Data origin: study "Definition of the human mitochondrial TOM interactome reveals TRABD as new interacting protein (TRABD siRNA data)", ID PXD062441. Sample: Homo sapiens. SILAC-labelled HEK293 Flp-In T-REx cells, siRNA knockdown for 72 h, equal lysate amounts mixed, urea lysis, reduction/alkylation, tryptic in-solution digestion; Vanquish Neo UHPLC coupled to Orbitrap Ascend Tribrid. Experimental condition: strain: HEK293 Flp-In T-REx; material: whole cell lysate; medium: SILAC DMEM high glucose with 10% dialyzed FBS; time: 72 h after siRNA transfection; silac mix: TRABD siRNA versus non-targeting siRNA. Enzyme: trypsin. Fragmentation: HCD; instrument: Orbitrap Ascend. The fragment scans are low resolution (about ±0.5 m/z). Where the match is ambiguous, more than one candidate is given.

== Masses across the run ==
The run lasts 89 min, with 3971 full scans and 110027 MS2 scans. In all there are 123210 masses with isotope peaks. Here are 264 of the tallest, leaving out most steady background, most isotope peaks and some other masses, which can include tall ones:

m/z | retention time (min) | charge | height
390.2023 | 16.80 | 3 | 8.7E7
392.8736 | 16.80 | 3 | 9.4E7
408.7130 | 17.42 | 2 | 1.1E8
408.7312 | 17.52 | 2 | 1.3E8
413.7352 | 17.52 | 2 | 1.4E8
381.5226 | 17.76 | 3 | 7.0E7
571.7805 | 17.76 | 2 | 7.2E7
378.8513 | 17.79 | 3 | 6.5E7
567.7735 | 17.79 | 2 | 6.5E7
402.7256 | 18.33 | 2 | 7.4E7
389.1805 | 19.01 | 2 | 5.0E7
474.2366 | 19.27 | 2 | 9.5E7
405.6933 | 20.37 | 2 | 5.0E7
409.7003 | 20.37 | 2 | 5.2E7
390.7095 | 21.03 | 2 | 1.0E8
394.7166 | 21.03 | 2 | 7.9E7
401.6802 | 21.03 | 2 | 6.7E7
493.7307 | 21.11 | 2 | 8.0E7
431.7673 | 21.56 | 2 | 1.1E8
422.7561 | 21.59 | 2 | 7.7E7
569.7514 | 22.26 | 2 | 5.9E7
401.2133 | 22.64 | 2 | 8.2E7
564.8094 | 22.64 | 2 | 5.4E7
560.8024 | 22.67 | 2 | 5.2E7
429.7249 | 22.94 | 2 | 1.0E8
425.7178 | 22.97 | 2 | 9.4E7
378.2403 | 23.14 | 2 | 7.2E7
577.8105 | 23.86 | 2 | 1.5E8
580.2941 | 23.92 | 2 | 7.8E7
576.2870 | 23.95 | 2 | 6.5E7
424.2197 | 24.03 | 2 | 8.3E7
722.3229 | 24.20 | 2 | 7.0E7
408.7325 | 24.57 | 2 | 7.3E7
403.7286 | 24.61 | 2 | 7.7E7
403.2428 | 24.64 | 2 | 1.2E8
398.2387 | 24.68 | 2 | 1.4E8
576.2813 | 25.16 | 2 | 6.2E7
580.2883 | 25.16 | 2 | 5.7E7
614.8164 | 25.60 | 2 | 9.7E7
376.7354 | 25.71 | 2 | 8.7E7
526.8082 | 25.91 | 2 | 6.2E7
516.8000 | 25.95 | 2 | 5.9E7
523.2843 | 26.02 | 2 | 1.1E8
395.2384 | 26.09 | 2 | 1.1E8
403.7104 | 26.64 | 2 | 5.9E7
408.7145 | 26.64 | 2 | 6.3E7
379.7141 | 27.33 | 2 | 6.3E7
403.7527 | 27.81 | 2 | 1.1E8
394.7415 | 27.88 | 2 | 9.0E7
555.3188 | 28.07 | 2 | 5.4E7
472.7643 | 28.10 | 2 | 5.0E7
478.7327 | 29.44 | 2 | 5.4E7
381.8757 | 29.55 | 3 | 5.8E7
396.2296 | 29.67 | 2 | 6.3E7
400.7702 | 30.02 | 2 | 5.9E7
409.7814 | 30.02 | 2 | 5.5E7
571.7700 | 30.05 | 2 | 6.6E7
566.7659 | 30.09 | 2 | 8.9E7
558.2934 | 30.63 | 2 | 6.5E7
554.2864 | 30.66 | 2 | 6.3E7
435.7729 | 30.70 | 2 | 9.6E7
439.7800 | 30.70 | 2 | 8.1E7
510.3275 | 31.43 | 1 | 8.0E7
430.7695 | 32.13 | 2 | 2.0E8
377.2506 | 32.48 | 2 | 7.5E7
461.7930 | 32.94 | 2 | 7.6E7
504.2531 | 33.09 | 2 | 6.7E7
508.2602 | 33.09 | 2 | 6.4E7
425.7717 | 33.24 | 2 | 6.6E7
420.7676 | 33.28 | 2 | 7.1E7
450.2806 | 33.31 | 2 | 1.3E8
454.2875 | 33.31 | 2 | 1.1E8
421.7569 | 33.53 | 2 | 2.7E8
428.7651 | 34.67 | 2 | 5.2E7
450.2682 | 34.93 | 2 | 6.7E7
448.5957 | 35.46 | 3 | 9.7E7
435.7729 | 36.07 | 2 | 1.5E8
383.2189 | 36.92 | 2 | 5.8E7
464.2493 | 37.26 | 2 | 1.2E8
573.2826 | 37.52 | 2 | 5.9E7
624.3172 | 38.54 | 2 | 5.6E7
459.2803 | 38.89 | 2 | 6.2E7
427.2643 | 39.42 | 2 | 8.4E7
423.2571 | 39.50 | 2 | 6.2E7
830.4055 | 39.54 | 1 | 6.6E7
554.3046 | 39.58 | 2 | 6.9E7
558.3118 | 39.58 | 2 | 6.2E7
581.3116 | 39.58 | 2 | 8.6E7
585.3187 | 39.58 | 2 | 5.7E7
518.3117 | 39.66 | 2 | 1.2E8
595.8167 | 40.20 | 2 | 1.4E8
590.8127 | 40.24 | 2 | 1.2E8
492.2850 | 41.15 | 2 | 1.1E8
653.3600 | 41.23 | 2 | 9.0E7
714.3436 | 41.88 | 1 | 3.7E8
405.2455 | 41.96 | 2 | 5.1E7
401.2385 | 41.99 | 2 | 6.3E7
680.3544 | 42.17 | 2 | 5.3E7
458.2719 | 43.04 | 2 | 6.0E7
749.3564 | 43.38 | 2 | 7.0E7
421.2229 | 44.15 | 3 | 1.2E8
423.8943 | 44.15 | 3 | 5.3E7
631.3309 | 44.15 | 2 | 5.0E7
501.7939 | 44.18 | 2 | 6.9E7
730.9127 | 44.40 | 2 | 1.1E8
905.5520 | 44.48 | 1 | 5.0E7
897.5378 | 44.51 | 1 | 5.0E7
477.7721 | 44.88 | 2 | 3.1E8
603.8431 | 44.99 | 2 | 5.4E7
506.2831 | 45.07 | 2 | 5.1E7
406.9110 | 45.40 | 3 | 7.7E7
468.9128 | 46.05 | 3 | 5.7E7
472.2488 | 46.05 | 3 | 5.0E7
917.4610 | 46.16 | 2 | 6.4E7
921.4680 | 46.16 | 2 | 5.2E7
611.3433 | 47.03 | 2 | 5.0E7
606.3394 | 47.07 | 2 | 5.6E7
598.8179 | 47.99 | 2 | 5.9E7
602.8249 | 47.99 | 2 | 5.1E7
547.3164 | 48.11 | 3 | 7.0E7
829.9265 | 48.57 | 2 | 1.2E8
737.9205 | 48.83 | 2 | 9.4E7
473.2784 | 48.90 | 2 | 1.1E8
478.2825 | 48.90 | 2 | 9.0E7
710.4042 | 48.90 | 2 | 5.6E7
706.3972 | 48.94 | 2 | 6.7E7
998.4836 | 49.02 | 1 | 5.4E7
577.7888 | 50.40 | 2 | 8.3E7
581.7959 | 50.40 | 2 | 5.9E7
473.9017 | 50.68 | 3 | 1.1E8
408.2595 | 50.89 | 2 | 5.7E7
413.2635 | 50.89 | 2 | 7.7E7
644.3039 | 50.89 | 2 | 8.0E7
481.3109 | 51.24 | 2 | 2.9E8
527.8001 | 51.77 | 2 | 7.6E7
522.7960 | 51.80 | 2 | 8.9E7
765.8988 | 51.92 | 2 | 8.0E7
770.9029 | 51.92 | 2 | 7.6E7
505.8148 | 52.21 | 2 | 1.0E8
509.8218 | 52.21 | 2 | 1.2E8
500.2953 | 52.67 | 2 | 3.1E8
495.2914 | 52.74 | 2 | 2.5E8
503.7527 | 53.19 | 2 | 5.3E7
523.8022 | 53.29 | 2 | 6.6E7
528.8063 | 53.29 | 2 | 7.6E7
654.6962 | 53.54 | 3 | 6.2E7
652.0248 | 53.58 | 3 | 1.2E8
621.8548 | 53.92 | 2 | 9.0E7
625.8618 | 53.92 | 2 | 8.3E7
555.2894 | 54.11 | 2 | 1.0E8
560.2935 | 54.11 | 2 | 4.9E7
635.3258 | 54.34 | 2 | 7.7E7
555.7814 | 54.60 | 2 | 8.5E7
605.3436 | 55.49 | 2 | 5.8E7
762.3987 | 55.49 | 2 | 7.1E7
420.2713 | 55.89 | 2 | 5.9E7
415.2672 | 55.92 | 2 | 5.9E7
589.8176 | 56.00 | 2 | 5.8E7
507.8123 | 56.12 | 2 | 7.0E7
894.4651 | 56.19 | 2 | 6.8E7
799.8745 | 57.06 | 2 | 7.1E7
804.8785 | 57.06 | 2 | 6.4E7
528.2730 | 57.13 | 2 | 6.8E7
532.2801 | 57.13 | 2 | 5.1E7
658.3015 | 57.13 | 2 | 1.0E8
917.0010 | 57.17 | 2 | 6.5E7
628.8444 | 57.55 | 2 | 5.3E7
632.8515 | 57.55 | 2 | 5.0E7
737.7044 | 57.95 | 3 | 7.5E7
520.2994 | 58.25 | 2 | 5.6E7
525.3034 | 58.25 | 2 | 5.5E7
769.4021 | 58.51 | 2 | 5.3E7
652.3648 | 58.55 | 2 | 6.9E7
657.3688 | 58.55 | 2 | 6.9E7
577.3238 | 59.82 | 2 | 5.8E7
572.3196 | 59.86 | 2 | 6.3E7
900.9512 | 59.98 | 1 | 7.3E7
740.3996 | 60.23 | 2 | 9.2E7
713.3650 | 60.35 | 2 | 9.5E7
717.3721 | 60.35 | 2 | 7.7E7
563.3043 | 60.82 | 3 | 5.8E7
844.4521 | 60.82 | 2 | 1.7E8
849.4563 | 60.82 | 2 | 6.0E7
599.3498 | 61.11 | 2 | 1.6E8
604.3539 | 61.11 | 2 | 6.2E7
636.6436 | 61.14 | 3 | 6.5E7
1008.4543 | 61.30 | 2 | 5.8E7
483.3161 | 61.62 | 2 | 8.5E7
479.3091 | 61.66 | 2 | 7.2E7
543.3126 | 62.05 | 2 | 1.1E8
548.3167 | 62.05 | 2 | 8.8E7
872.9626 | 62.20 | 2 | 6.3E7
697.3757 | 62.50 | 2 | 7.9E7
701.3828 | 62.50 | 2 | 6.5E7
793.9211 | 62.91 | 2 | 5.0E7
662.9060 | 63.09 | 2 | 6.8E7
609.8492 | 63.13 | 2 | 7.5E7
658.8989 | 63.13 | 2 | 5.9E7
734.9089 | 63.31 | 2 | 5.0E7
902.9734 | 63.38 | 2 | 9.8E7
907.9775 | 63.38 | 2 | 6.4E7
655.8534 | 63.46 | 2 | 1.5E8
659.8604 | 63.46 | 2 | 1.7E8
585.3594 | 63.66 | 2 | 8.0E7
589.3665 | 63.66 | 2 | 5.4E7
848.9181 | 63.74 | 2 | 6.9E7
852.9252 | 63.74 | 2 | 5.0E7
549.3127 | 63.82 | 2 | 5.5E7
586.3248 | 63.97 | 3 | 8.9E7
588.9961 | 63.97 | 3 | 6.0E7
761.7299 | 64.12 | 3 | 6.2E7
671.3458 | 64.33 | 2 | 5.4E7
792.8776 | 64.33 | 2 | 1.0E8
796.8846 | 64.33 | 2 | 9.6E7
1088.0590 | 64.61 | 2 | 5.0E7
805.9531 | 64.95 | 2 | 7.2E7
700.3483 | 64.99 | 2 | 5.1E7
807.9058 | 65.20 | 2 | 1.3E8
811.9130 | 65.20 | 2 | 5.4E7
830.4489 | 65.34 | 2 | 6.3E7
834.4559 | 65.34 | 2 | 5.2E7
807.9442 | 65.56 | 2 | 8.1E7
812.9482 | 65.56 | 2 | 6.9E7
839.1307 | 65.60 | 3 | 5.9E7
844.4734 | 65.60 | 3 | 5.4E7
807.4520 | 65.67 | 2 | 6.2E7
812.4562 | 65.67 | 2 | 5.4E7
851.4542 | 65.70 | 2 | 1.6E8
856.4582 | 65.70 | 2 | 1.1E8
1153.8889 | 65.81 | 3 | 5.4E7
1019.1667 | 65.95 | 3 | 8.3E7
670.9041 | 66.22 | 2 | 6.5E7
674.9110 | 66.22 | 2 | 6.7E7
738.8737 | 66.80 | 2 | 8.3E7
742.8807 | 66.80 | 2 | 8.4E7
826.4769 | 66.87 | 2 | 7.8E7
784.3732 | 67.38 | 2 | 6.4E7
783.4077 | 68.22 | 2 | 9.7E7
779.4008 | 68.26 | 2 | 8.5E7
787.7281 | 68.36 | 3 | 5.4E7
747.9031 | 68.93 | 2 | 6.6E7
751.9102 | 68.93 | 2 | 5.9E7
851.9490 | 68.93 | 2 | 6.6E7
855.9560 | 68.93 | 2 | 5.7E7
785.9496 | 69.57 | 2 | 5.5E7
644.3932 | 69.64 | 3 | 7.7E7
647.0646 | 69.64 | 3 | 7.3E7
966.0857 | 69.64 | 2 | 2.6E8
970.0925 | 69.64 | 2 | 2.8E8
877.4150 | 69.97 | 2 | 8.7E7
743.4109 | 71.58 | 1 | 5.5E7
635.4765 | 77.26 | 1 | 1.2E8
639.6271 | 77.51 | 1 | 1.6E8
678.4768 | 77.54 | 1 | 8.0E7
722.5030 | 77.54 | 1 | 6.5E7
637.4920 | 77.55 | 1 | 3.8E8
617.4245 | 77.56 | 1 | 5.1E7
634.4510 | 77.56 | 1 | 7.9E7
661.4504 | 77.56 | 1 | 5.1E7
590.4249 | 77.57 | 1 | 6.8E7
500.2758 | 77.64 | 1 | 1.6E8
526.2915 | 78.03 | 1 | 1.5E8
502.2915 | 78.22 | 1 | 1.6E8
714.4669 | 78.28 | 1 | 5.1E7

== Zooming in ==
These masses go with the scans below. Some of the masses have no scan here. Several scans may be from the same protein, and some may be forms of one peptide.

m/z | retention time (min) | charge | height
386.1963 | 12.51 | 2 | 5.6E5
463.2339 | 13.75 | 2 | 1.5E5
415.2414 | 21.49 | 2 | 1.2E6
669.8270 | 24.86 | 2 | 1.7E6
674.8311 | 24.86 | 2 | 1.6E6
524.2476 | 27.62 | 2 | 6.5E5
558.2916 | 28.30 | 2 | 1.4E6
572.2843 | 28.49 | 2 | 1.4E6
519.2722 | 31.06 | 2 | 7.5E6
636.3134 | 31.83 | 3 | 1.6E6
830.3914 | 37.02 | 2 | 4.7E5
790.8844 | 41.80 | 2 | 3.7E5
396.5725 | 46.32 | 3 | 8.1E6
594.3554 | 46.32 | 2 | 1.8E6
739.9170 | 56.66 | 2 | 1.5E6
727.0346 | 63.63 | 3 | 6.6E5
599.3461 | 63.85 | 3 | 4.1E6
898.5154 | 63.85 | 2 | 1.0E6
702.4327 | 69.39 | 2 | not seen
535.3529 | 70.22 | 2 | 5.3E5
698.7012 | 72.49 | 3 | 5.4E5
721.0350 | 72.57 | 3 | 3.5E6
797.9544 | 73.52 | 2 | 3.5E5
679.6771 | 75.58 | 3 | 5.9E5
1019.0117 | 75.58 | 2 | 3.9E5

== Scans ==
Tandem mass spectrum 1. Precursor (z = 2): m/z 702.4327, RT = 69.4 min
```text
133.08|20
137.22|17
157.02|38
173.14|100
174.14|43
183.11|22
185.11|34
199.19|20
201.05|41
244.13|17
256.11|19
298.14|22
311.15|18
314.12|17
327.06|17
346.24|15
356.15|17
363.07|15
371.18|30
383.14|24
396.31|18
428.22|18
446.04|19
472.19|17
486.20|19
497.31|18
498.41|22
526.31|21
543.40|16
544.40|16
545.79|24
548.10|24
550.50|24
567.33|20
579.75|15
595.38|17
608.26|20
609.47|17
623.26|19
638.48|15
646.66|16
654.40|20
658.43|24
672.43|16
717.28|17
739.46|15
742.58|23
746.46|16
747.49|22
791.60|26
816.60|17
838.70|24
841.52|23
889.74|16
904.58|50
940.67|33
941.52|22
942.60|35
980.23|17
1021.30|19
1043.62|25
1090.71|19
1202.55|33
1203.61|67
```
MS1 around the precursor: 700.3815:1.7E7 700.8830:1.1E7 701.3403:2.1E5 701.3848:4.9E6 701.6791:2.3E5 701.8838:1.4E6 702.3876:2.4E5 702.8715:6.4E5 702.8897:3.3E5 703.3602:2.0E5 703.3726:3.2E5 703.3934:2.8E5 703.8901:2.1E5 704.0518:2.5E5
Interpreted peaks:
a2 173.14
y11 1203.61
y8 904.58
b2 201.05
y1 185.11
y7 791.60
b4-18 383.14
y10^2+ 545.79
b2-18 183.11
y6 654.40
y10 1090.71
y2 256.11
y4 428.22
y7^2+ 396.31
a5 472.19
b6-18 595.38
y3 327.06
b3 314.12
Ranking:
  SLISVIHLITAAR[+10.0083], 99%
Source protein: CDP-diacylglycerol--inositol 3-phosphatidyltransferase (CDIPT, O14735)

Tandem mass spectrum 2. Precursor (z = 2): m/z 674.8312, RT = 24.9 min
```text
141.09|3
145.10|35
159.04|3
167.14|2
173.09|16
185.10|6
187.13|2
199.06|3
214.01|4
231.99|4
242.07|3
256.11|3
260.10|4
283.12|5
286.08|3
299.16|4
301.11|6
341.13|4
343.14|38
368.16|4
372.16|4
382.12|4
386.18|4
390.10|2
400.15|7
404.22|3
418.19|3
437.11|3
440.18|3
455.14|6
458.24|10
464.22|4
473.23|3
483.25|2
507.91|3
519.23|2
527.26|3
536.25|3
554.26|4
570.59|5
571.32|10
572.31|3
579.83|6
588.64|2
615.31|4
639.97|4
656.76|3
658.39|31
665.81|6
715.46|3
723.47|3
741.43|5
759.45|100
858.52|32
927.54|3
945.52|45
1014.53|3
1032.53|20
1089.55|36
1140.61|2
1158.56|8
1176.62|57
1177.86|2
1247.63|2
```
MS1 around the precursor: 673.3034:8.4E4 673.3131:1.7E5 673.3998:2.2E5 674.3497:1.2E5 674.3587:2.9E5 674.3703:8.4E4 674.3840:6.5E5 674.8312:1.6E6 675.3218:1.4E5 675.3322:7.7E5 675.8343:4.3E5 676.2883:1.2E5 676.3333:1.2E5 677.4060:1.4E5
Interpreted peaks:
y7 759.45
y12 1176.62
y9 945.52
y3 343.14
y11 1089.55
a2 145.10
y8 858.52
y6 658.39
y10 1032.53
b2 173.09
y5 571.32
y4 458.24
y12-18 1158.56
precursor-18^2+ 665.81
y1 185.10
y7-18 741.43
b4-18 299.16
b3 260.10
b5-18 386.18
y5-17 554.26
b3-18 242.07
y9-18 927.54
b5 404.22
y4-18 440.18
y10-18 1014.53
y2 286.08
y13 1247.63
y1-18 167.14
Ranking:
  TASGSSVTSLDGTR[+10.0083], 99%
Source protein: Protein NDRG1 (NDRG1, Q92597)

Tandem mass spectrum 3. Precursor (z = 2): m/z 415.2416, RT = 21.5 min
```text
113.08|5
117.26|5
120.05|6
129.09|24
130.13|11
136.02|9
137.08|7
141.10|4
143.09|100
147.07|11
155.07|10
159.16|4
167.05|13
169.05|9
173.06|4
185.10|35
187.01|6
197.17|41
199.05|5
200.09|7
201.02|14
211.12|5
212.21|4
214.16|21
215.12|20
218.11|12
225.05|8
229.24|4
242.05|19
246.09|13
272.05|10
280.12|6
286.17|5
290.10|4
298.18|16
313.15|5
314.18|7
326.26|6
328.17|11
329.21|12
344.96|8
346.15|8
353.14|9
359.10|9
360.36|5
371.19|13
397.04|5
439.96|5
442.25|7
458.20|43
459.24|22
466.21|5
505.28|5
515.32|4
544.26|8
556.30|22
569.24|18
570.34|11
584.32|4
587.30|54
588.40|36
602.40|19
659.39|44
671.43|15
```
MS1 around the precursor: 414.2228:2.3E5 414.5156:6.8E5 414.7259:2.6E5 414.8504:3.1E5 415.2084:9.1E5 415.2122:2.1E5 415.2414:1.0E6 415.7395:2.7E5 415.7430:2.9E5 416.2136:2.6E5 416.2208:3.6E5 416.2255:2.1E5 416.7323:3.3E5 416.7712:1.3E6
Interpreted peaks:
y1-18 129.09
a5 556.30
y4 459.24
a2 214.16
b2 242.05
y2 246.09
b3 371.19
y1 147.07
y3-17 328.17
b3-18 353.14
b2-17 225.05
y4-17 442.25
b5 584.32
Ranking:
  QIENVVK, 98%
Source protein: ATP synthase subunit C lysine N-methyltransferase (ATPSCKMT, Q6P4H8)

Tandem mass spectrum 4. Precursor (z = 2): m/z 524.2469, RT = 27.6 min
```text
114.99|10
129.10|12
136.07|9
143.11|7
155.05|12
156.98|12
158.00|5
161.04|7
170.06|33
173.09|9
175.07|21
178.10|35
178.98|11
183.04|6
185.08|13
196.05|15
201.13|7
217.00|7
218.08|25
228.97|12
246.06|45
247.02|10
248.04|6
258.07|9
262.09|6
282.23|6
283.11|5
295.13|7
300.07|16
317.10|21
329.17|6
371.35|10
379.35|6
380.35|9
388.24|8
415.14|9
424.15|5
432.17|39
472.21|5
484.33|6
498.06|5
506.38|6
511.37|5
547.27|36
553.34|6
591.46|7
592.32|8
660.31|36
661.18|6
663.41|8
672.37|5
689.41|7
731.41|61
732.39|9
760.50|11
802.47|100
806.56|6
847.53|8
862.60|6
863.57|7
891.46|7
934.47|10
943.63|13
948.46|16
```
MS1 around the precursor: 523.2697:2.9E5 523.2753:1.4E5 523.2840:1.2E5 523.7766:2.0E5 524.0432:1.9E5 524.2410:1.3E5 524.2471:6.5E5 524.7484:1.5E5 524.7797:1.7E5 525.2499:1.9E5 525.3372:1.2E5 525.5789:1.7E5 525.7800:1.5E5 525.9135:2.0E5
Interpreted peaks:
y8 802.47
y7 731.41
b2 246.06
y4 432.17
y5 547.27
y6 660.31
a2 218.08
b3 317.10
y1 175.07
b3-17 300.07
b2-17 228.97
y4-17 415.14
y7 isotope 732.39
b4 388.24
b5-17 484.33
y6 isotope 661.18
Ranking:
  NMAALDAADR, 99%
Source protein: CDP-diacylglycerol--inositol 3-phosphatidyltransferase (CDIPT, O14735)

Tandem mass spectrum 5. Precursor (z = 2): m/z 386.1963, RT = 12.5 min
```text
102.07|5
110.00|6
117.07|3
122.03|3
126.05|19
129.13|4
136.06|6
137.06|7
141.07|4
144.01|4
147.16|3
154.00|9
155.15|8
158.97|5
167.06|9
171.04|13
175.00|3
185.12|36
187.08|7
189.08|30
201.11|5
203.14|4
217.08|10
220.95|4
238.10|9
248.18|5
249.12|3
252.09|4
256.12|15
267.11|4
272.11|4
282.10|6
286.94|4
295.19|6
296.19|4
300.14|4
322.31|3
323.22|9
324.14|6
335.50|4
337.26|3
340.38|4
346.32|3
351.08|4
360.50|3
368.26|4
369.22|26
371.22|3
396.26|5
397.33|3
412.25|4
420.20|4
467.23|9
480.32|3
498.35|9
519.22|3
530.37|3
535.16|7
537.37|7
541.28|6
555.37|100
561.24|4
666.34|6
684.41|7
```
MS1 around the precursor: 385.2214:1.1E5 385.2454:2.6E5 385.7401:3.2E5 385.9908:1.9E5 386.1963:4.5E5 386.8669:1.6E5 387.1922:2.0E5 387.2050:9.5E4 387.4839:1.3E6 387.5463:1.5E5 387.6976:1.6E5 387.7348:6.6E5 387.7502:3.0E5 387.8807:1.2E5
Interpreted peaks:
y5 555.37
y1 185.12
a2 189.08
y3 369.22
y2 or b3-18 256.12
b2 217.08
y2-18 238.10
y4 498.35
y1-18 167.06
y5-18 537.37
y6 684.41
y6-18 666.34
y4-18 480.32
Ranking:
  SEGEIAR[+10.0083], 99%
Source protein: Rab GDP dissociation inhibitor beta (GDI2, P50395)

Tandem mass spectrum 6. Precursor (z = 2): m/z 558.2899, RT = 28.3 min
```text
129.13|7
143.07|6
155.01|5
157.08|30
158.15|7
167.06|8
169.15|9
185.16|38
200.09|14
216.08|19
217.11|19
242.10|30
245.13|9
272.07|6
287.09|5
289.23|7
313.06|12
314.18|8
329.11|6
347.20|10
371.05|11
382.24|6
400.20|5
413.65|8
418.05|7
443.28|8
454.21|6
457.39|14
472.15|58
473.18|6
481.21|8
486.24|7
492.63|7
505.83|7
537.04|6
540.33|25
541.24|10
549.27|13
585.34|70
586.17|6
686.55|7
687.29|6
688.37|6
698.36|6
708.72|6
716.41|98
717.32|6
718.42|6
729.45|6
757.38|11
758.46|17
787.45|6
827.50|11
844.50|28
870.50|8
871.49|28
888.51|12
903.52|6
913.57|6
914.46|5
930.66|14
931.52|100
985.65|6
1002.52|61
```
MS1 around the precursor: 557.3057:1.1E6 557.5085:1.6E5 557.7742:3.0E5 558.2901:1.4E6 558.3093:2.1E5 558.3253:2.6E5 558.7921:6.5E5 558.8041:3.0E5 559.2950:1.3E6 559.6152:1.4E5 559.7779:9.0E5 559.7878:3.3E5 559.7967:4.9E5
Interpreted peaks:
y8 931.52
y6 716.41
y5 585.34
y9 1002.52
y4 472.15
y1 or b2 185.16
a2 157.08
y2 242.10
y7 844.50
y8-18^2+ 457.39
precursor-18^2+ 549.27
y7-17 827.50
y4-18 454.21
y6 isotope 717.32
y5 isotope 586.17
a9 903.52
b4-18 382.24
b3 272.07
y6-18 698.36
y4 isotope 473.18
b4 400.20
Ranking:
  IASQMITEGR[+10.0083], 99%
Source protein: COP9 signalosome complex subunit 4 (COPS4, Q9BT78)

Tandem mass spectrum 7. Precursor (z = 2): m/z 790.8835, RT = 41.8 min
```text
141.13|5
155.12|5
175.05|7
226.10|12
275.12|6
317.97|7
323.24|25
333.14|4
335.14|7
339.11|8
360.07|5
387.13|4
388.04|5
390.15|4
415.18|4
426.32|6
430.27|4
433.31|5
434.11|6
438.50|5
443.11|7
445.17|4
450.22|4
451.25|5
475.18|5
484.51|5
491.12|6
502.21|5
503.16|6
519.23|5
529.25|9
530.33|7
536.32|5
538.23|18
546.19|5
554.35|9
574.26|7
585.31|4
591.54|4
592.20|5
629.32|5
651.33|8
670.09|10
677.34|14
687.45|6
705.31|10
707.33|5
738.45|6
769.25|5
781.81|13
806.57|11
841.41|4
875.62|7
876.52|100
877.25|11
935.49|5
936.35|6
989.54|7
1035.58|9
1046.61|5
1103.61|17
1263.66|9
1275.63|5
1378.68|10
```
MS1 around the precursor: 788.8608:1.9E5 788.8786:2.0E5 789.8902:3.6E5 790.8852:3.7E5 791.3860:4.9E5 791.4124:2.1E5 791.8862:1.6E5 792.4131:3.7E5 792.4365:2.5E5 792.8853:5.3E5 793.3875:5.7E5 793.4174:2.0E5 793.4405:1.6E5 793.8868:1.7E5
Interpreted peaks:
y8 876.52
y3 323.24
y5 538.23
y11 1103.61
a7 677.34
precursor-18^2+ 781.81
y2 226.10
y13 1378.68
b7 705.31
y12 1263.66
y6 651.33
a2 175.05
y9 989.54
b3 317.97
b6-18 574.26
y1 155.12
y10 1046.61
y4 451.25
b6 592.20
y4-18 433.31
a4 450.22
Ranking:
  MADC[+57.0215]GGLPQISQPAK[+8.0142], 99%
Source protein: Protein NDRG1 (NDRG1, Q92597)

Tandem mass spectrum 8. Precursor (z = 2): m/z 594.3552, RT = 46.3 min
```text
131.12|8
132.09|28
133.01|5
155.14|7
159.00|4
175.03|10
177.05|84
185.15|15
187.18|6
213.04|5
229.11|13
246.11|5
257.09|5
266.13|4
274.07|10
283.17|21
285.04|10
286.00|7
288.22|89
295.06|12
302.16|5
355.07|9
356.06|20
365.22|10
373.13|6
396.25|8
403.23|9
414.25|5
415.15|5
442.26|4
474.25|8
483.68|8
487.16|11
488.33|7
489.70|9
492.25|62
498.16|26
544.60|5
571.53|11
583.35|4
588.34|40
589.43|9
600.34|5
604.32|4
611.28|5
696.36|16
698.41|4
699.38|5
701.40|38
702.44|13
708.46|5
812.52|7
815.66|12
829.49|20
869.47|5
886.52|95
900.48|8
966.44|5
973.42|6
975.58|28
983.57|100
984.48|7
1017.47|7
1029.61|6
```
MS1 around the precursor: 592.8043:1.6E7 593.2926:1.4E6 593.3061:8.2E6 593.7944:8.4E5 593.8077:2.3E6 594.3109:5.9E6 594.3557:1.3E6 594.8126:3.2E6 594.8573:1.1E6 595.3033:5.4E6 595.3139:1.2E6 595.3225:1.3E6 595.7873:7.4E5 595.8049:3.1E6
Interpreted peaks:
y8 975.58
a2 185.15
y7 815.66
y5^2+ 295.06
y3 365.22
b3-18 355.07
y1 155.14
b3 373.13
b2 213.04
Ranking:
  VIC[+57.0215]ILSHPIK[+8.0142], 85%
Source protein: Rab GDP dissociation inhibitor beta (GDI2, P50395)

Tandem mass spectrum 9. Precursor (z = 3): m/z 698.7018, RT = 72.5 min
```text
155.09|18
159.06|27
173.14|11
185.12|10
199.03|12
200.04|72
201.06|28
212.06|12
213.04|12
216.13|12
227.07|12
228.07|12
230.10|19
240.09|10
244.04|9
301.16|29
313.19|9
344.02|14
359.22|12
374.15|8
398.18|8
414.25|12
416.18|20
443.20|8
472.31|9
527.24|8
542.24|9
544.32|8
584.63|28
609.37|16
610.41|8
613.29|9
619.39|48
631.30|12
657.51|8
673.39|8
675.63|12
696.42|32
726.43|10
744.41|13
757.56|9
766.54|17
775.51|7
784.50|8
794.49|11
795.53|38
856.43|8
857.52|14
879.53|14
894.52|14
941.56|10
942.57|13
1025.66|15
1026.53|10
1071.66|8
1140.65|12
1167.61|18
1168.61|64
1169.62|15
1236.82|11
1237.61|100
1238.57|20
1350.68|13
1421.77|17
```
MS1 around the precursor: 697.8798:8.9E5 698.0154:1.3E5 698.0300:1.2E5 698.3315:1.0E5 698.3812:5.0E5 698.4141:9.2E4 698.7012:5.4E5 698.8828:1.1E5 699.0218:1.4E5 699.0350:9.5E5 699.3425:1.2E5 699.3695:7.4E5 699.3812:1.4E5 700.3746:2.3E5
Interpreted peaks:
y11 1237.61
y11^2+ 619.39
y7 795.53
y6 696.42
immonium W 159.06
y11 isotope 1238.57
a3 230.10
y1 155.09
y14-18^2+ 766.54
y13 1421.77
y5 609.37
y9 1025.66
b8 857.52
y8 894.52
y12 1350.68
b7 744.41
y10 1140.65
y2 212.06
y3 359.22
a2 173.14
y9 isotope 1026.53
b7-18 726.43
b3-18 240.09
y16^3+ 613.29
y4 472.31
y5 isotope 610.41
b6 673.39
b5-18 527.24
y7^2+ 398.18
y14^2+ 775.51
Ranking:
  ISGWTQALPDMVVSHLFGK[+8.0142], 99%
Source protein: Protein NDRG1 (NDRG1, Q92597)

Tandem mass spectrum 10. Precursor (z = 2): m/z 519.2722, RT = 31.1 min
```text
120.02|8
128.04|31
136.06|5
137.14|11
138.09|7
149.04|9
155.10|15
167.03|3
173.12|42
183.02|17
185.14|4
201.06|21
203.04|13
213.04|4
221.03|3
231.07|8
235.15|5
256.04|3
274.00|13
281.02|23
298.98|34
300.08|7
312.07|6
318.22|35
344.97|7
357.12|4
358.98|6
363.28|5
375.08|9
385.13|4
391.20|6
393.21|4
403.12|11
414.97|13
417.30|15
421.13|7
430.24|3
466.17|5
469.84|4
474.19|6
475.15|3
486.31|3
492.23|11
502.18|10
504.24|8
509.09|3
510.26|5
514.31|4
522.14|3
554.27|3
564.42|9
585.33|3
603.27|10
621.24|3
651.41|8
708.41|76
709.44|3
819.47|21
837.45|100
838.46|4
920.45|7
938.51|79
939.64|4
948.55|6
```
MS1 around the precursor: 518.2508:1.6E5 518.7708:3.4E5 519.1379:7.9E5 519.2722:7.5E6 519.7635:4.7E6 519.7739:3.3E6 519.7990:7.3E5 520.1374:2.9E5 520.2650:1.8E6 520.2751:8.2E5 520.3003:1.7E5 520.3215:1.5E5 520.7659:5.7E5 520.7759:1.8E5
Interpreted peaks:
y7 837.45
y8 938.51
y6 708.41
a2 173.12
y2 318.22
b2 201.06
y7-18 819.47
b2-18 183.02
y3 417.30
y1 155.10
y1-18 137.14
b6-18 603.27
y4 564.42
immonium F 120.02
y5 651.41
y8-18 920.45
b5 474.19
immonium Y 136.06
precursor-18^2+ 510.26
y7 isotope 838.46
y8^2+ 469.84
y8 isotope 939.64
b6 621.24
y6 isotope 709.44
Ranking:
  VTEGSFVYK[+8.0142], 99%
Source protein: Rab GDP dissociation inhibitor beta (GDI2, P50395)

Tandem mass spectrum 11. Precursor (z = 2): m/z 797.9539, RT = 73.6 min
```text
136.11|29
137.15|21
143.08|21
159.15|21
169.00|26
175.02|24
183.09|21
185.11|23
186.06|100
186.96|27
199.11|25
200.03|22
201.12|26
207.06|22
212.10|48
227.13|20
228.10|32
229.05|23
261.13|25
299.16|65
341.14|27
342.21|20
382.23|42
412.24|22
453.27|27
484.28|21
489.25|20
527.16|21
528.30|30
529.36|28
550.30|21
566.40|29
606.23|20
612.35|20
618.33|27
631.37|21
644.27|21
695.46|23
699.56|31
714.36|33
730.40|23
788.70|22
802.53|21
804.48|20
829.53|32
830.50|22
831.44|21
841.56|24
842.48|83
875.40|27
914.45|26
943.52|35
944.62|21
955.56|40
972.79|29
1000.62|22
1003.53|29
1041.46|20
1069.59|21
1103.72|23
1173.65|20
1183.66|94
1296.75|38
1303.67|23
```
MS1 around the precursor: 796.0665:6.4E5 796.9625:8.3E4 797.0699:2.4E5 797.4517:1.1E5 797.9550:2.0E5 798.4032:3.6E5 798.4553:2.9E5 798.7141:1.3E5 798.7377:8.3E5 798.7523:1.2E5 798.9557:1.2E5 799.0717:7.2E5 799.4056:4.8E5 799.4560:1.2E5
Interpreted peaks:
b2 186.06
y11 1183.66
y8 842.48
b3 299.16
y2 212.10
y4 382.23
y9 955.56
y12 1296.75
y6 566.40
y5 453.27
b2-17 169.00
y7 695.46
b4 412.24
y10 1069.59
a6 612.35
Ranking:
  ANLINNIFELAGLGK[+8.0142], 99%
Source protein: Leucyl-cystinyl aminopeptidase (LNPEP, Q9UIQ6)

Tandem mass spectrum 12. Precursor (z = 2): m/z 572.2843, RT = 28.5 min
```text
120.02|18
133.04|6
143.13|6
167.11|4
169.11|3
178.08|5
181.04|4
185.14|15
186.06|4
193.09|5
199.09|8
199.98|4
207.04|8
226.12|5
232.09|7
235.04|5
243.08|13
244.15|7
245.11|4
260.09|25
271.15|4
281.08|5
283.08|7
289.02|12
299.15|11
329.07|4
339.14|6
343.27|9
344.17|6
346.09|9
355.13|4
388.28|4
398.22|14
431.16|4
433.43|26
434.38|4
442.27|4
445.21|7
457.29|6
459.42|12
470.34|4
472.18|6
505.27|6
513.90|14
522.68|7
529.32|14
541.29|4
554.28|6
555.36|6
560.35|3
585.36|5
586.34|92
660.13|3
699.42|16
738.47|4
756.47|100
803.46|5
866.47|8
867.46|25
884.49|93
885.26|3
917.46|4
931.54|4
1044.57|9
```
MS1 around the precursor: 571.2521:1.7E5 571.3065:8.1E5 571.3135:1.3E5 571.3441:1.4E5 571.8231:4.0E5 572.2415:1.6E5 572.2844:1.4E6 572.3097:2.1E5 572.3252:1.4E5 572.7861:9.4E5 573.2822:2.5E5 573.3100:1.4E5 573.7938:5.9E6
Interpreted peaks:
y7 756.47
y8 884.49
y5 586.34
b2 260.09
y8-17 867.46
y6 699.42
y1 185.14
y4 529.32
y3 398.22
b2-17 243.08
y2 299.15
y9 1044.57
y8-18 866.47
a2 232.09
b4 445.21
b3 388.28
y1-18 167.11
b5-17 541.29
Ranking:
  VC[+57.0215]QGIGMVNR[+10.0083], 99%
Source protein: Peptidyl-prolyl cis-trans isomerase-like 1 (PPIL1, Q9Y3C6)

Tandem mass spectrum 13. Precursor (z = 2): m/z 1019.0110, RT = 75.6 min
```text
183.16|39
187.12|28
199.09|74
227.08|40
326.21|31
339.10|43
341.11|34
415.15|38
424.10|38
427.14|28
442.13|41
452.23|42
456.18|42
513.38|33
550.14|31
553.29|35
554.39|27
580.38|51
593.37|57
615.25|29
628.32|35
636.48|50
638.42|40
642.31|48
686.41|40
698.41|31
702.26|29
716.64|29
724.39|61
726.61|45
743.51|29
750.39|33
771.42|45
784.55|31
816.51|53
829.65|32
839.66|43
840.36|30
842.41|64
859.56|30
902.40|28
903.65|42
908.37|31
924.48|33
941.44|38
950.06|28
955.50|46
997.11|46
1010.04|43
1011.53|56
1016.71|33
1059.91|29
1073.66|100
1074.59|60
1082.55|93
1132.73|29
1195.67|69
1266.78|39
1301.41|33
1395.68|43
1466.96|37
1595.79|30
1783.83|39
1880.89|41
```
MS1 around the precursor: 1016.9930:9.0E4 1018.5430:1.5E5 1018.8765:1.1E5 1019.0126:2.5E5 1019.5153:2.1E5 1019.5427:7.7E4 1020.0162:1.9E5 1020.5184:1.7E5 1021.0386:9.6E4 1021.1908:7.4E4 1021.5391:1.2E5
Interpreted peaks:
y10 1082.55
y11 1195.67
b8 842.41
y6 724.39
y5 593.37
y9 1011.53
b6 642.31
b9 955.50
b7 771.42
precursor-18^2+ 1010.04
y13 1395.68
b4 442.13
y18 1880.89
y12 1266.78
y17 1783.83
y18^2+ 941.44
y14 1466.96
b5-18 553.29
b3 341.11
y8 924.48
y13^2+ 698.41
y15 1595.79
a7 743.51
Ranking:
  [+57.0215]-VPSTEAEALASSLMGLFEK, 90%
Source protein: Rab GDP dissociation inhibitor beta (GDI2, P50395)

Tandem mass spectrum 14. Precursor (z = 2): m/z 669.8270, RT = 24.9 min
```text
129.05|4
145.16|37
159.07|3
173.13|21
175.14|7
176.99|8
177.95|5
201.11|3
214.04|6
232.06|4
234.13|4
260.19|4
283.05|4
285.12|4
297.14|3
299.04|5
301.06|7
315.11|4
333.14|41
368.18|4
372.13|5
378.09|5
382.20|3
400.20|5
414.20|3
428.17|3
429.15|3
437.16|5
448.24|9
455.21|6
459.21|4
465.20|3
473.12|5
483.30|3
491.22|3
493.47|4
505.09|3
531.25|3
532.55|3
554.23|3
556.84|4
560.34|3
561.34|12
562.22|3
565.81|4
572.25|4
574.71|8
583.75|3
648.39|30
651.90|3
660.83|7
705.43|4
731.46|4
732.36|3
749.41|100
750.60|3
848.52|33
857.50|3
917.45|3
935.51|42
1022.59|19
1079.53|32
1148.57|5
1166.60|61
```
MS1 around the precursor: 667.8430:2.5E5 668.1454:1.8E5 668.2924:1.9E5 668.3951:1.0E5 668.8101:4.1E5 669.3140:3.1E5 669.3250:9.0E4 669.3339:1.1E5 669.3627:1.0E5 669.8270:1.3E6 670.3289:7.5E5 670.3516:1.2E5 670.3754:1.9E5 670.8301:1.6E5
Relative to scan 2, this peptide measures about 10.01 Da lighter. Recurring here: scan 2's b2 and b3. Moved by the same mass: that scan's y1 to 175.14, y3 to 333.14, y4 to 448.24, y5 to 561.34, y6 to 648.39.
Interpreted peaks:
y7 749.41
y12 1166.60
y9 935.51
y3 333.14
a2 145.16
y8 848.52
y11 1079.53
y6 648.39
b2 173.13
y10 1022.59
y5 561.34
y4 448.24
precursor-18^2+ 660.83
y1 175.14
y12-18 1148.57
y3-18 315.11
a3 232.06
y7-18 731.46
b7-18 572.25
b3 260.19
y9-18 917.45
y7 isotope 750.60
y5 isotope 562.22
b6 491.22
Ranking:
  TASGSSVTSLDGTR, 99%
Source protein: Protein NDRG1 (NDRG1, Q92597)

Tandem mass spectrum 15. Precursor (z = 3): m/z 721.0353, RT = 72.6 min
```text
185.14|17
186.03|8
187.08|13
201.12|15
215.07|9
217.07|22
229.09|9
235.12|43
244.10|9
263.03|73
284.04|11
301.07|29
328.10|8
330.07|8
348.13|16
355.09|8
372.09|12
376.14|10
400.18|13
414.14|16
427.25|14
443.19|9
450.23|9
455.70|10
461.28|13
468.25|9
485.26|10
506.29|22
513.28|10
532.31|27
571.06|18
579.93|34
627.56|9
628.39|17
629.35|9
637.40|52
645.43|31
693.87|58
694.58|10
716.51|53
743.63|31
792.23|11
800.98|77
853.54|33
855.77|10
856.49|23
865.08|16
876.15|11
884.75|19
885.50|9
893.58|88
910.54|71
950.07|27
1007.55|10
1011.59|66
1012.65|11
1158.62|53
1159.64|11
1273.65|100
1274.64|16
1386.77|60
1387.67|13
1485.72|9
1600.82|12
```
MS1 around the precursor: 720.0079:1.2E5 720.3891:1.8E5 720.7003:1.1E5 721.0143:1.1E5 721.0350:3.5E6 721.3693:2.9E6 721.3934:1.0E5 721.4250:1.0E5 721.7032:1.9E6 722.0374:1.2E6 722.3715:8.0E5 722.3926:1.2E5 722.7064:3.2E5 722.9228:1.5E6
Interpreted peaks:
y11 1273.65
y16^2+ 893.58
y14^2+ 800.98
b2 263.03
y8 910.54
y9 1011.59
y12 1386.77
y12^2+ 693.87
y10 1158.62
y6 716.51
y11^2+ 637.40
a2 235.12
y10^2+ 579.93
y7 853.54
y5 645.43
y13^2+ 743.63
y17^2+ 950.07
y4 532.31
y9^2+ 506.29
y1 185.14
y5-17 or y11-18^2+ 628.39
y11 isotope 1274.64
y2 348.13
y15^2+ 865.08
y7^2+ 427.25
y12 isotope 1387.67
y3 461.28
y14 1600.82
y9 isotope 1012.65
y10 isotope 1159.64
y18^2+ 1007.55
y8^2+ 455.70
b3 376.14
y3-18 443.19
y13 1485.72
Ranking:
  FDLGQDVIDFTGHALALYR[+10.0083], 99%
Source protein: Rab GDP dissociation inhibitor beta (GDI2, P50395) (or a close relative)

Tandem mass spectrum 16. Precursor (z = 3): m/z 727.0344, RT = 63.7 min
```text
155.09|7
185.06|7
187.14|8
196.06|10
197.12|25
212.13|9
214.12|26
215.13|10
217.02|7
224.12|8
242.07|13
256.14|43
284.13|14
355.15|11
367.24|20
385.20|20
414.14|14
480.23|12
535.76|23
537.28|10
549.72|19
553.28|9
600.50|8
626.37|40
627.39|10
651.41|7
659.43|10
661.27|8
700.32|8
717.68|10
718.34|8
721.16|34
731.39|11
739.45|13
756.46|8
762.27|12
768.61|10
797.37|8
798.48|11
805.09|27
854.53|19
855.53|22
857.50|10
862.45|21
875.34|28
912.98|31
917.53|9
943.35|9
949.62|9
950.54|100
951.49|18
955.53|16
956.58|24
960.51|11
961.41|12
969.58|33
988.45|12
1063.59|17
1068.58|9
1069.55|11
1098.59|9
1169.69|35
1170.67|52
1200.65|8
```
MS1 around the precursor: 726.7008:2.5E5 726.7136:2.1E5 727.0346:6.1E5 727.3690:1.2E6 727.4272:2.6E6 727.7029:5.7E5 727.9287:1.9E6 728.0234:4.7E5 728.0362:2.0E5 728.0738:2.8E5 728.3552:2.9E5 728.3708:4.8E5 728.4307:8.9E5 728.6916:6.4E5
Interpreted peaks:
y9 950.54
y6 626.37
y17^2+ 969.58
y16^2+ 912.98
y14^2+ 805.09
a2 214.12
y15^2+ 862.45
b9-18^2+ 549.72
y9 isotope 951.49
y10 1063.59
y4 414.14
b2 242.07
y7 739.45
b8-18 961.41
y13^2+ 731.39
b3 355.15
y14^3+ 537.28
y6 isotope 627.39
b13-18^2+ 768.61
b5-18 553.28
b6 718.34
y11 1200.65
b6-18 700.32
b2-18 224.12
y1 155.09
y12^2+ 651.41
Ranking:
  QLLTDFC[+57.0215]THLPNLPDSTAK[+8.0142], 99%
Source protein: COP9 signalosome complex subunit 4 (COPS4, Q9BT78)

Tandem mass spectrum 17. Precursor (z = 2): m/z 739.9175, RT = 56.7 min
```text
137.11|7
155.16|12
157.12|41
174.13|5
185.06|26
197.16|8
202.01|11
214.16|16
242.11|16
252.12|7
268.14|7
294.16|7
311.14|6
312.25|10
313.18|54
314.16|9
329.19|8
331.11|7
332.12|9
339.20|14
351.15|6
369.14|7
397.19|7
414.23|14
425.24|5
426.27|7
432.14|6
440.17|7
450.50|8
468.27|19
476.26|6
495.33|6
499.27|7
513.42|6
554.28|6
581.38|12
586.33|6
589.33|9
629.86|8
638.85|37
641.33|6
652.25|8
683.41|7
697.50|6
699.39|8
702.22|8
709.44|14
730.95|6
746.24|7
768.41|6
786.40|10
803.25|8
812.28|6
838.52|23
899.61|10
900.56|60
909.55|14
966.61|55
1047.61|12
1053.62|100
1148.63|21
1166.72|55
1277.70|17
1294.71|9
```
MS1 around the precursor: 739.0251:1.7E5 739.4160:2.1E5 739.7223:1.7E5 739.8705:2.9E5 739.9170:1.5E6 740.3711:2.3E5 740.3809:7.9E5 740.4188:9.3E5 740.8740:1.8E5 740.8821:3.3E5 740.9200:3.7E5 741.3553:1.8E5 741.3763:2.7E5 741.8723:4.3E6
Interpreted peaks:
y10 1053.62
y11 1166.72
y9 966.61
b3 313.18
a2 157.12
y12-18^2+ 638.85
b2 185.06
y7 838.52
y11-18 1148.63
y4 468.27
y12-17 1277.70
y8 909.55
y3 339.20
y6 709.44
y5 581.38
y1 155.16
y12 1294.71
b4 426.27
y2 268.14
y1-18 137.11
precursor-18^2+ 730.95
b5-18 495.33
b5 513.42
b7 641.33
Ranking:
  AIQLSGAEQLEALK[+8.0142], 99%
Source protein: COP9 signalosome complex subunit 4 (COPS4, Q9BT78)

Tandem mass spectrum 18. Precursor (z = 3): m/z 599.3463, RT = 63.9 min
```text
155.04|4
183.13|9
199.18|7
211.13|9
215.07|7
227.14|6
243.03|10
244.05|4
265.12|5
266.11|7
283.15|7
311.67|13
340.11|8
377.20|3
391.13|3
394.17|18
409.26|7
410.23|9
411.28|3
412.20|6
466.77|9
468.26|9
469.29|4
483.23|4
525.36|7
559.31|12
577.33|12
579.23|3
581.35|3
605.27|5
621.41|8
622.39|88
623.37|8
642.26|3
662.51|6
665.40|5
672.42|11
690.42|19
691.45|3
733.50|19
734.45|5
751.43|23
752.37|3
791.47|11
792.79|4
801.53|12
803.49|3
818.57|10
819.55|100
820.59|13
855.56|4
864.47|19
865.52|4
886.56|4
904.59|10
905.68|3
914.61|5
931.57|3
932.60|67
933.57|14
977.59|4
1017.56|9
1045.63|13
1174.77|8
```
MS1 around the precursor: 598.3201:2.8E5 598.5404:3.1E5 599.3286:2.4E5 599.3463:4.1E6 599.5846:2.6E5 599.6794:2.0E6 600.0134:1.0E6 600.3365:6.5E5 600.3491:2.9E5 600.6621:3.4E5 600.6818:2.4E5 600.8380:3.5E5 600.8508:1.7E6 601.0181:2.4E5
Interpreted peaks:
b7 819.55
y5 622.39
b8 932.60
y6 751.43
b6 690.42
y6-18 733.50
y7 864.47
y3-18 394.17
b8 isotope 933.57
y5^2+ 311.67
b9 1045.63
b7 isotope 820.59
b5 577.33
b7-18 801.53
b5-18 559.31
b6-18 672.42
b2 243.03
b8^2+ 466.77
b7^2+ 410.23
y5 isotope 623.37
b10 1174.77
b3 409.26
a2 215.07
y2 283.15
y4 525.36
y3 412.20
b8-18 914.61
y8 977.59
y1 155.04
y7 isotope 865.52
b6 isotope 691.45
y6 isotope 752.37
Ranking:
  EIR[+10.0083]PALELLEPIEQK[+8.0142], 99%
Source protein: Rab GDP dissociation inhibitor beta (GDI2, P50395)

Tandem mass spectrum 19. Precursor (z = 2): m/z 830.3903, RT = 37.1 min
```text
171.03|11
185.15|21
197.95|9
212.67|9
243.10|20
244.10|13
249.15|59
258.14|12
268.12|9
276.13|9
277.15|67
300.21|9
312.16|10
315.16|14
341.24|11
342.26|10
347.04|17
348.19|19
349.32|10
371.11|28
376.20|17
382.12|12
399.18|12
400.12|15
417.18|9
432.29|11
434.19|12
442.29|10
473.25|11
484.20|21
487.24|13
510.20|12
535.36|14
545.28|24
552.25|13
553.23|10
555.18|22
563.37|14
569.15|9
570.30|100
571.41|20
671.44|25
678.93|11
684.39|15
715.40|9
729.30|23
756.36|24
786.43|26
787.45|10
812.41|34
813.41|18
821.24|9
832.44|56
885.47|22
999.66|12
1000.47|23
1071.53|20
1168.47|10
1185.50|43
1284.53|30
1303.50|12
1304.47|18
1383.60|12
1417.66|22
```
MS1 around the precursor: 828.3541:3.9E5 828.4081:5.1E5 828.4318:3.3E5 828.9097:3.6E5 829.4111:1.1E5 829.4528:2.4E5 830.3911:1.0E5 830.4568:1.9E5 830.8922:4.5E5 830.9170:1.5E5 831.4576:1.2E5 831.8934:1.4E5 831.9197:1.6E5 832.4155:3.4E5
Interpreted peaks:
y5 570.30
b2 277.15
a2 249.15
y11 1185.50
y12 1284.53
y7 756.36
y9 1000.47
y8 885.47
y10 1071.53
a3 348.19
b3 376.20
y2 315.16
y5-18 552.25
y3-17 399.18
y13 1383.60
y4 473.25
y11-17 1168.47
Ranking:
  YLVVNADEGEPGTC[+57.0215]K[+8.0142], 99%
Source protein: NADH dehydrogenase [ubiquinone] flavoprotein 1, mitochondrial (NDUFV1, P49821)

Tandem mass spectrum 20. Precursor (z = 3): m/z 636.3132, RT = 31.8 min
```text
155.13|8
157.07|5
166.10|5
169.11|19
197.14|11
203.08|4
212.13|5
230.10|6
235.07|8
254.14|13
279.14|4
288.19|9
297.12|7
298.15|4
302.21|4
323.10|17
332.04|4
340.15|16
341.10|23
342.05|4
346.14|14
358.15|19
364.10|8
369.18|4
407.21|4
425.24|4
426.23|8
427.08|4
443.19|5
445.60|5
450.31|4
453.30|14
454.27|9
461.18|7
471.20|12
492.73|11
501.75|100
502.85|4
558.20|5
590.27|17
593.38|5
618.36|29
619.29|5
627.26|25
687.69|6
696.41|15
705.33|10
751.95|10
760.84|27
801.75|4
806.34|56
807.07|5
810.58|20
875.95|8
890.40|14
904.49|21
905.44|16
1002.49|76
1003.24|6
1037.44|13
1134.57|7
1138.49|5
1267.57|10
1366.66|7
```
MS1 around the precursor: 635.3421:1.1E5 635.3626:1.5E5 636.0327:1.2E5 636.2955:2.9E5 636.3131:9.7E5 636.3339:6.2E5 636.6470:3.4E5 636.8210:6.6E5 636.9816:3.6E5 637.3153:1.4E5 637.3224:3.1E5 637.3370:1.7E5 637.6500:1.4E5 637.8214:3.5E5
Interpreted peaks:
y13-18^3+ 501.75
y13^2+ or b14-18^2+ 760.84
y16^2+ 904.49
y14^2+ 810.58
y12^2+ 696.41
y2 254.14
y13-18^2+ 751.95
b3 288.19
y15^2+ 875.95
y1 155.13
y9^3+ 364.10
b2 157.07
Ranking:
  VGMVETNSQDR[+10.0083]PVDDVK[+8.0142], 99%
Source protein: Peptidyl-prolyl cis-trans isomerase-like 1 (PPIL1, Q9Y3C6)

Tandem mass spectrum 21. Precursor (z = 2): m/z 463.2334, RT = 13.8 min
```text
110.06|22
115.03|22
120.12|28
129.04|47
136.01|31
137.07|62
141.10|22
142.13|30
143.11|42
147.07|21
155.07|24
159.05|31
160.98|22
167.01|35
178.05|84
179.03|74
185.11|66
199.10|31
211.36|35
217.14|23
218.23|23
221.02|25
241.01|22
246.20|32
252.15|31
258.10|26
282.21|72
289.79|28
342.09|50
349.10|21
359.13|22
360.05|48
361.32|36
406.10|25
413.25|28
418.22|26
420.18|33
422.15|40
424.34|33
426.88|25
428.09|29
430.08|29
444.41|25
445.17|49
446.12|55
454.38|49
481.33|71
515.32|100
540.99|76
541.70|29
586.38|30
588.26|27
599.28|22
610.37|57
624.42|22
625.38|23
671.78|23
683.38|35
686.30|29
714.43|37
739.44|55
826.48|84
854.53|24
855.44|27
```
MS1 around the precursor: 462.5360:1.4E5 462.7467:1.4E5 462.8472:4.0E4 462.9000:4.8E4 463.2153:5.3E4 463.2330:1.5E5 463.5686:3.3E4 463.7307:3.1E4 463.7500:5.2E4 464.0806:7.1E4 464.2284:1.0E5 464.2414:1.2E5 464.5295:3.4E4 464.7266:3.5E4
Interpreted peaks:
y8 826.48
y5 481.33
y1 185.11
y6 610.37
y7 739.44
precursor-18^2+ 454.38
b4 445.17
y4 424.34
b6 599.28
Ranking:
  VSEEGPAAR[+10.0083], 99%
Source protein: Protein scribble homolog (SCRIB, Q14160)

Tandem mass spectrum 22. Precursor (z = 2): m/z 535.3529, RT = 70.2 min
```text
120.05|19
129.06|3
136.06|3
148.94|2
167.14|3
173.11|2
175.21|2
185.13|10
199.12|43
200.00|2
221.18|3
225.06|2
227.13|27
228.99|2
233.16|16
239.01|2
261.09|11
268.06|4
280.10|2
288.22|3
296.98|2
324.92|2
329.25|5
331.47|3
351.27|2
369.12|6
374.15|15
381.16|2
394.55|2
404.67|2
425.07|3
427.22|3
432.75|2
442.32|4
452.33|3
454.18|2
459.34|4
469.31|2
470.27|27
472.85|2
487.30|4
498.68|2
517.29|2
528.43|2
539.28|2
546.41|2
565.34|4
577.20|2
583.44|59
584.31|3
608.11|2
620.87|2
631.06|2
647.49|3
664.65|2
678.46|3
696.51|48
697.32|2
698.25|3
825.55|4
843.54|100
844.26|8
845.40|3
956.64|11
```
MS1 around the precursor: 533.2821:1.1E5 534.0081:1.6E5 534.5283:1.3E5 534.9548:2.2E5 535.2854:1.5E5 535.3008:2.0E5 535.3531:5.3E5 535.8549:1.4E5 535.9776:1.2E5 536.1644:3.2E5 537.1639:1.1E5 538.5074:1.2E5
Interpreted peaks:
y7 843.54
y5 583.44
y6 696.51
a2 199.12
y4 470.27
b2 227.13
immonium F 120.05
b3 374.15
y8 956.64
y1 185.13
y3 369.12
b4 487.30
y7-18 825.55
a4 459.34
y5-18 565.34
y4-18 452.33
y6-18 678.46
y5 isotope 584.31
y1-18 167.14
y2-18 280.10
y3-18 351.27
y6 isotope 697.32
b4-18 469.31
Ranking:
  LLFLLTALR[+10.0083], 99%
Source protein: Chaperone Ric-8A (RIC8A, Q9NPQ8)

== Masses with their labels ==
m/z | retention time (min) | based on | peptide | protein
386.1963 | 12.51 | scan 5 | SEGEIAR[+10.0083] | GDI2
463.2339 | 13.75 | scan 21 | VSEEGPAAR[+10.0083] | SCRIB
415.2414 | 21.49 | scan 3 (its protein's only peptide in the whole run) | QIENVVK | ATPSCKMT (rests on one peptide)
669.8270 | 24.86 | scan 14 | TASGSSVTSLDGTR | NDRG1
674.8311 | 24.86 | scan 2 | TASGSSVTSLDGTR[+10.0083] | NDRG1
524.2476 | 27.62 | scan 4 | NMAALDAADR | CDIPT
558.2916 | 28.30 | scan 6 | IASQMITEGR[+10.0083] | COPS4
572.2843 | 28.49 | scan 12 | VC[+57.0215]QGIGMVNR[+10.0083] | PPIL1
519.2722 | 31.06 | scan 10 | VTEGSFVYK[+8.0142] | GDI2
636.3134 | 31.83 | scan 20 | VGMVETNSQDR[+10.0083]PVDDVK[+8.0142] | PPIL1
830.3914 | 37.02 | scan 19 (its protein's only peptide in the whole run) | YLVVNADEGEPGTC[+57.0215]K[+8.0142] | NDUFV1 (rests on one peptide)
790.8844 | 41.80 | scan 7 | MADC[+57.0215]GGLPQISQPAK[+8.0142] | NDRG1
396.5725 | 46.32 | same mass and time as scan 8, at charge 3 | VIC[+57.0215]ILSHPIK[+8.0142] | GDI2
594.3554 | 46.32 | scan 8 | VIC[+57.0215]ILSHPIK[+8.0142] | GDI2
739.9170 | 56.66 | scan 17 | AIQLSGAEQLEALK[+8.0142] | COPS4
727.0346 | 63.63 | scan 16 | QLLTDFC[+57.0215]THLPNLPDSTAK[+8.0142] | COPS4
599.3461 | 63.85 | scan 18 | EIR[+10.0083]PALELLEPIEQK[+8.0142] | GDI2
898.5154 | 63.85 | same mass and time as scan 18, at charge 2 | EIR[+10.0083]PALELLEPIEQK[+8.0142] | GDI2
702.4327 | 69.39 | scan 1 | SLISVIHLITAAR[+10.0083] | CDIPT
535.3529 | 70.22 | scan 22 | LLFLLTALR[+10.0083] | RIC8A
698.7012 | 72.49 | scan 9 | ISGWTQALPDMVVSHLFGK[+8.0142] | NDRG1
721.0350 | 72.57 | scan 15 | FDLGQDVIDFTGHALALYR[+10.0083] | GDI2 (or a close relative)
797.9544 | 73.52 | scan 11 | ANLINNIFELAGLGK[+8.0142] | LNPEP
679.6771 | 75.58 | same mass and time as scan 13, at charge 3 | [+57.0215]-VPSTEAEALASSLMGLFEK | GDI2
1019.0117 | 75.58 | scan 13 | [+57.0215]-VPSTEAEALASSLMGLFEK | GDI2

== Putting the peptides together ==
- Scans 1 and 4: 2 peptides of CDP-diacylglycerol--inositol 3-phosphatidyltransferase (CDIPT, O14735). These scans cover residues 187-209 of its 213 residues.
- Scans 2, 7, 9 and 14: 3 peptides of Protein NDRG1 (NDRG1, Q92597). These scans cover residues 180-198, 286-300 and 328-341 of its 394 residues.
- Scans 5, 8, 10, 13, 15 and 18: 6 peptides of Rab GDP dissociation inhibitor beta (GDI2, P50395). These scans cover residues 104-112, 119-137, 175-193, 270-276, 300-309 and 365-379 of its 445 residues. 1 of the peptides could also come from a close relative.
- Scans 6, 16 and 17: 3 peptides of COP9 signalosome complex subunit 4 (COPS4, Q9BT78). These scans cover residues 33-46, 64-82 and 338-347 of its 406 residues.
- Scans 12 and 20: 2 peptides of Peptidyl-prolyl cis-trans isomerase-like 1 (PPIL1, Q9Y3C6). These scans cover residues 132-158 of its 166 residues.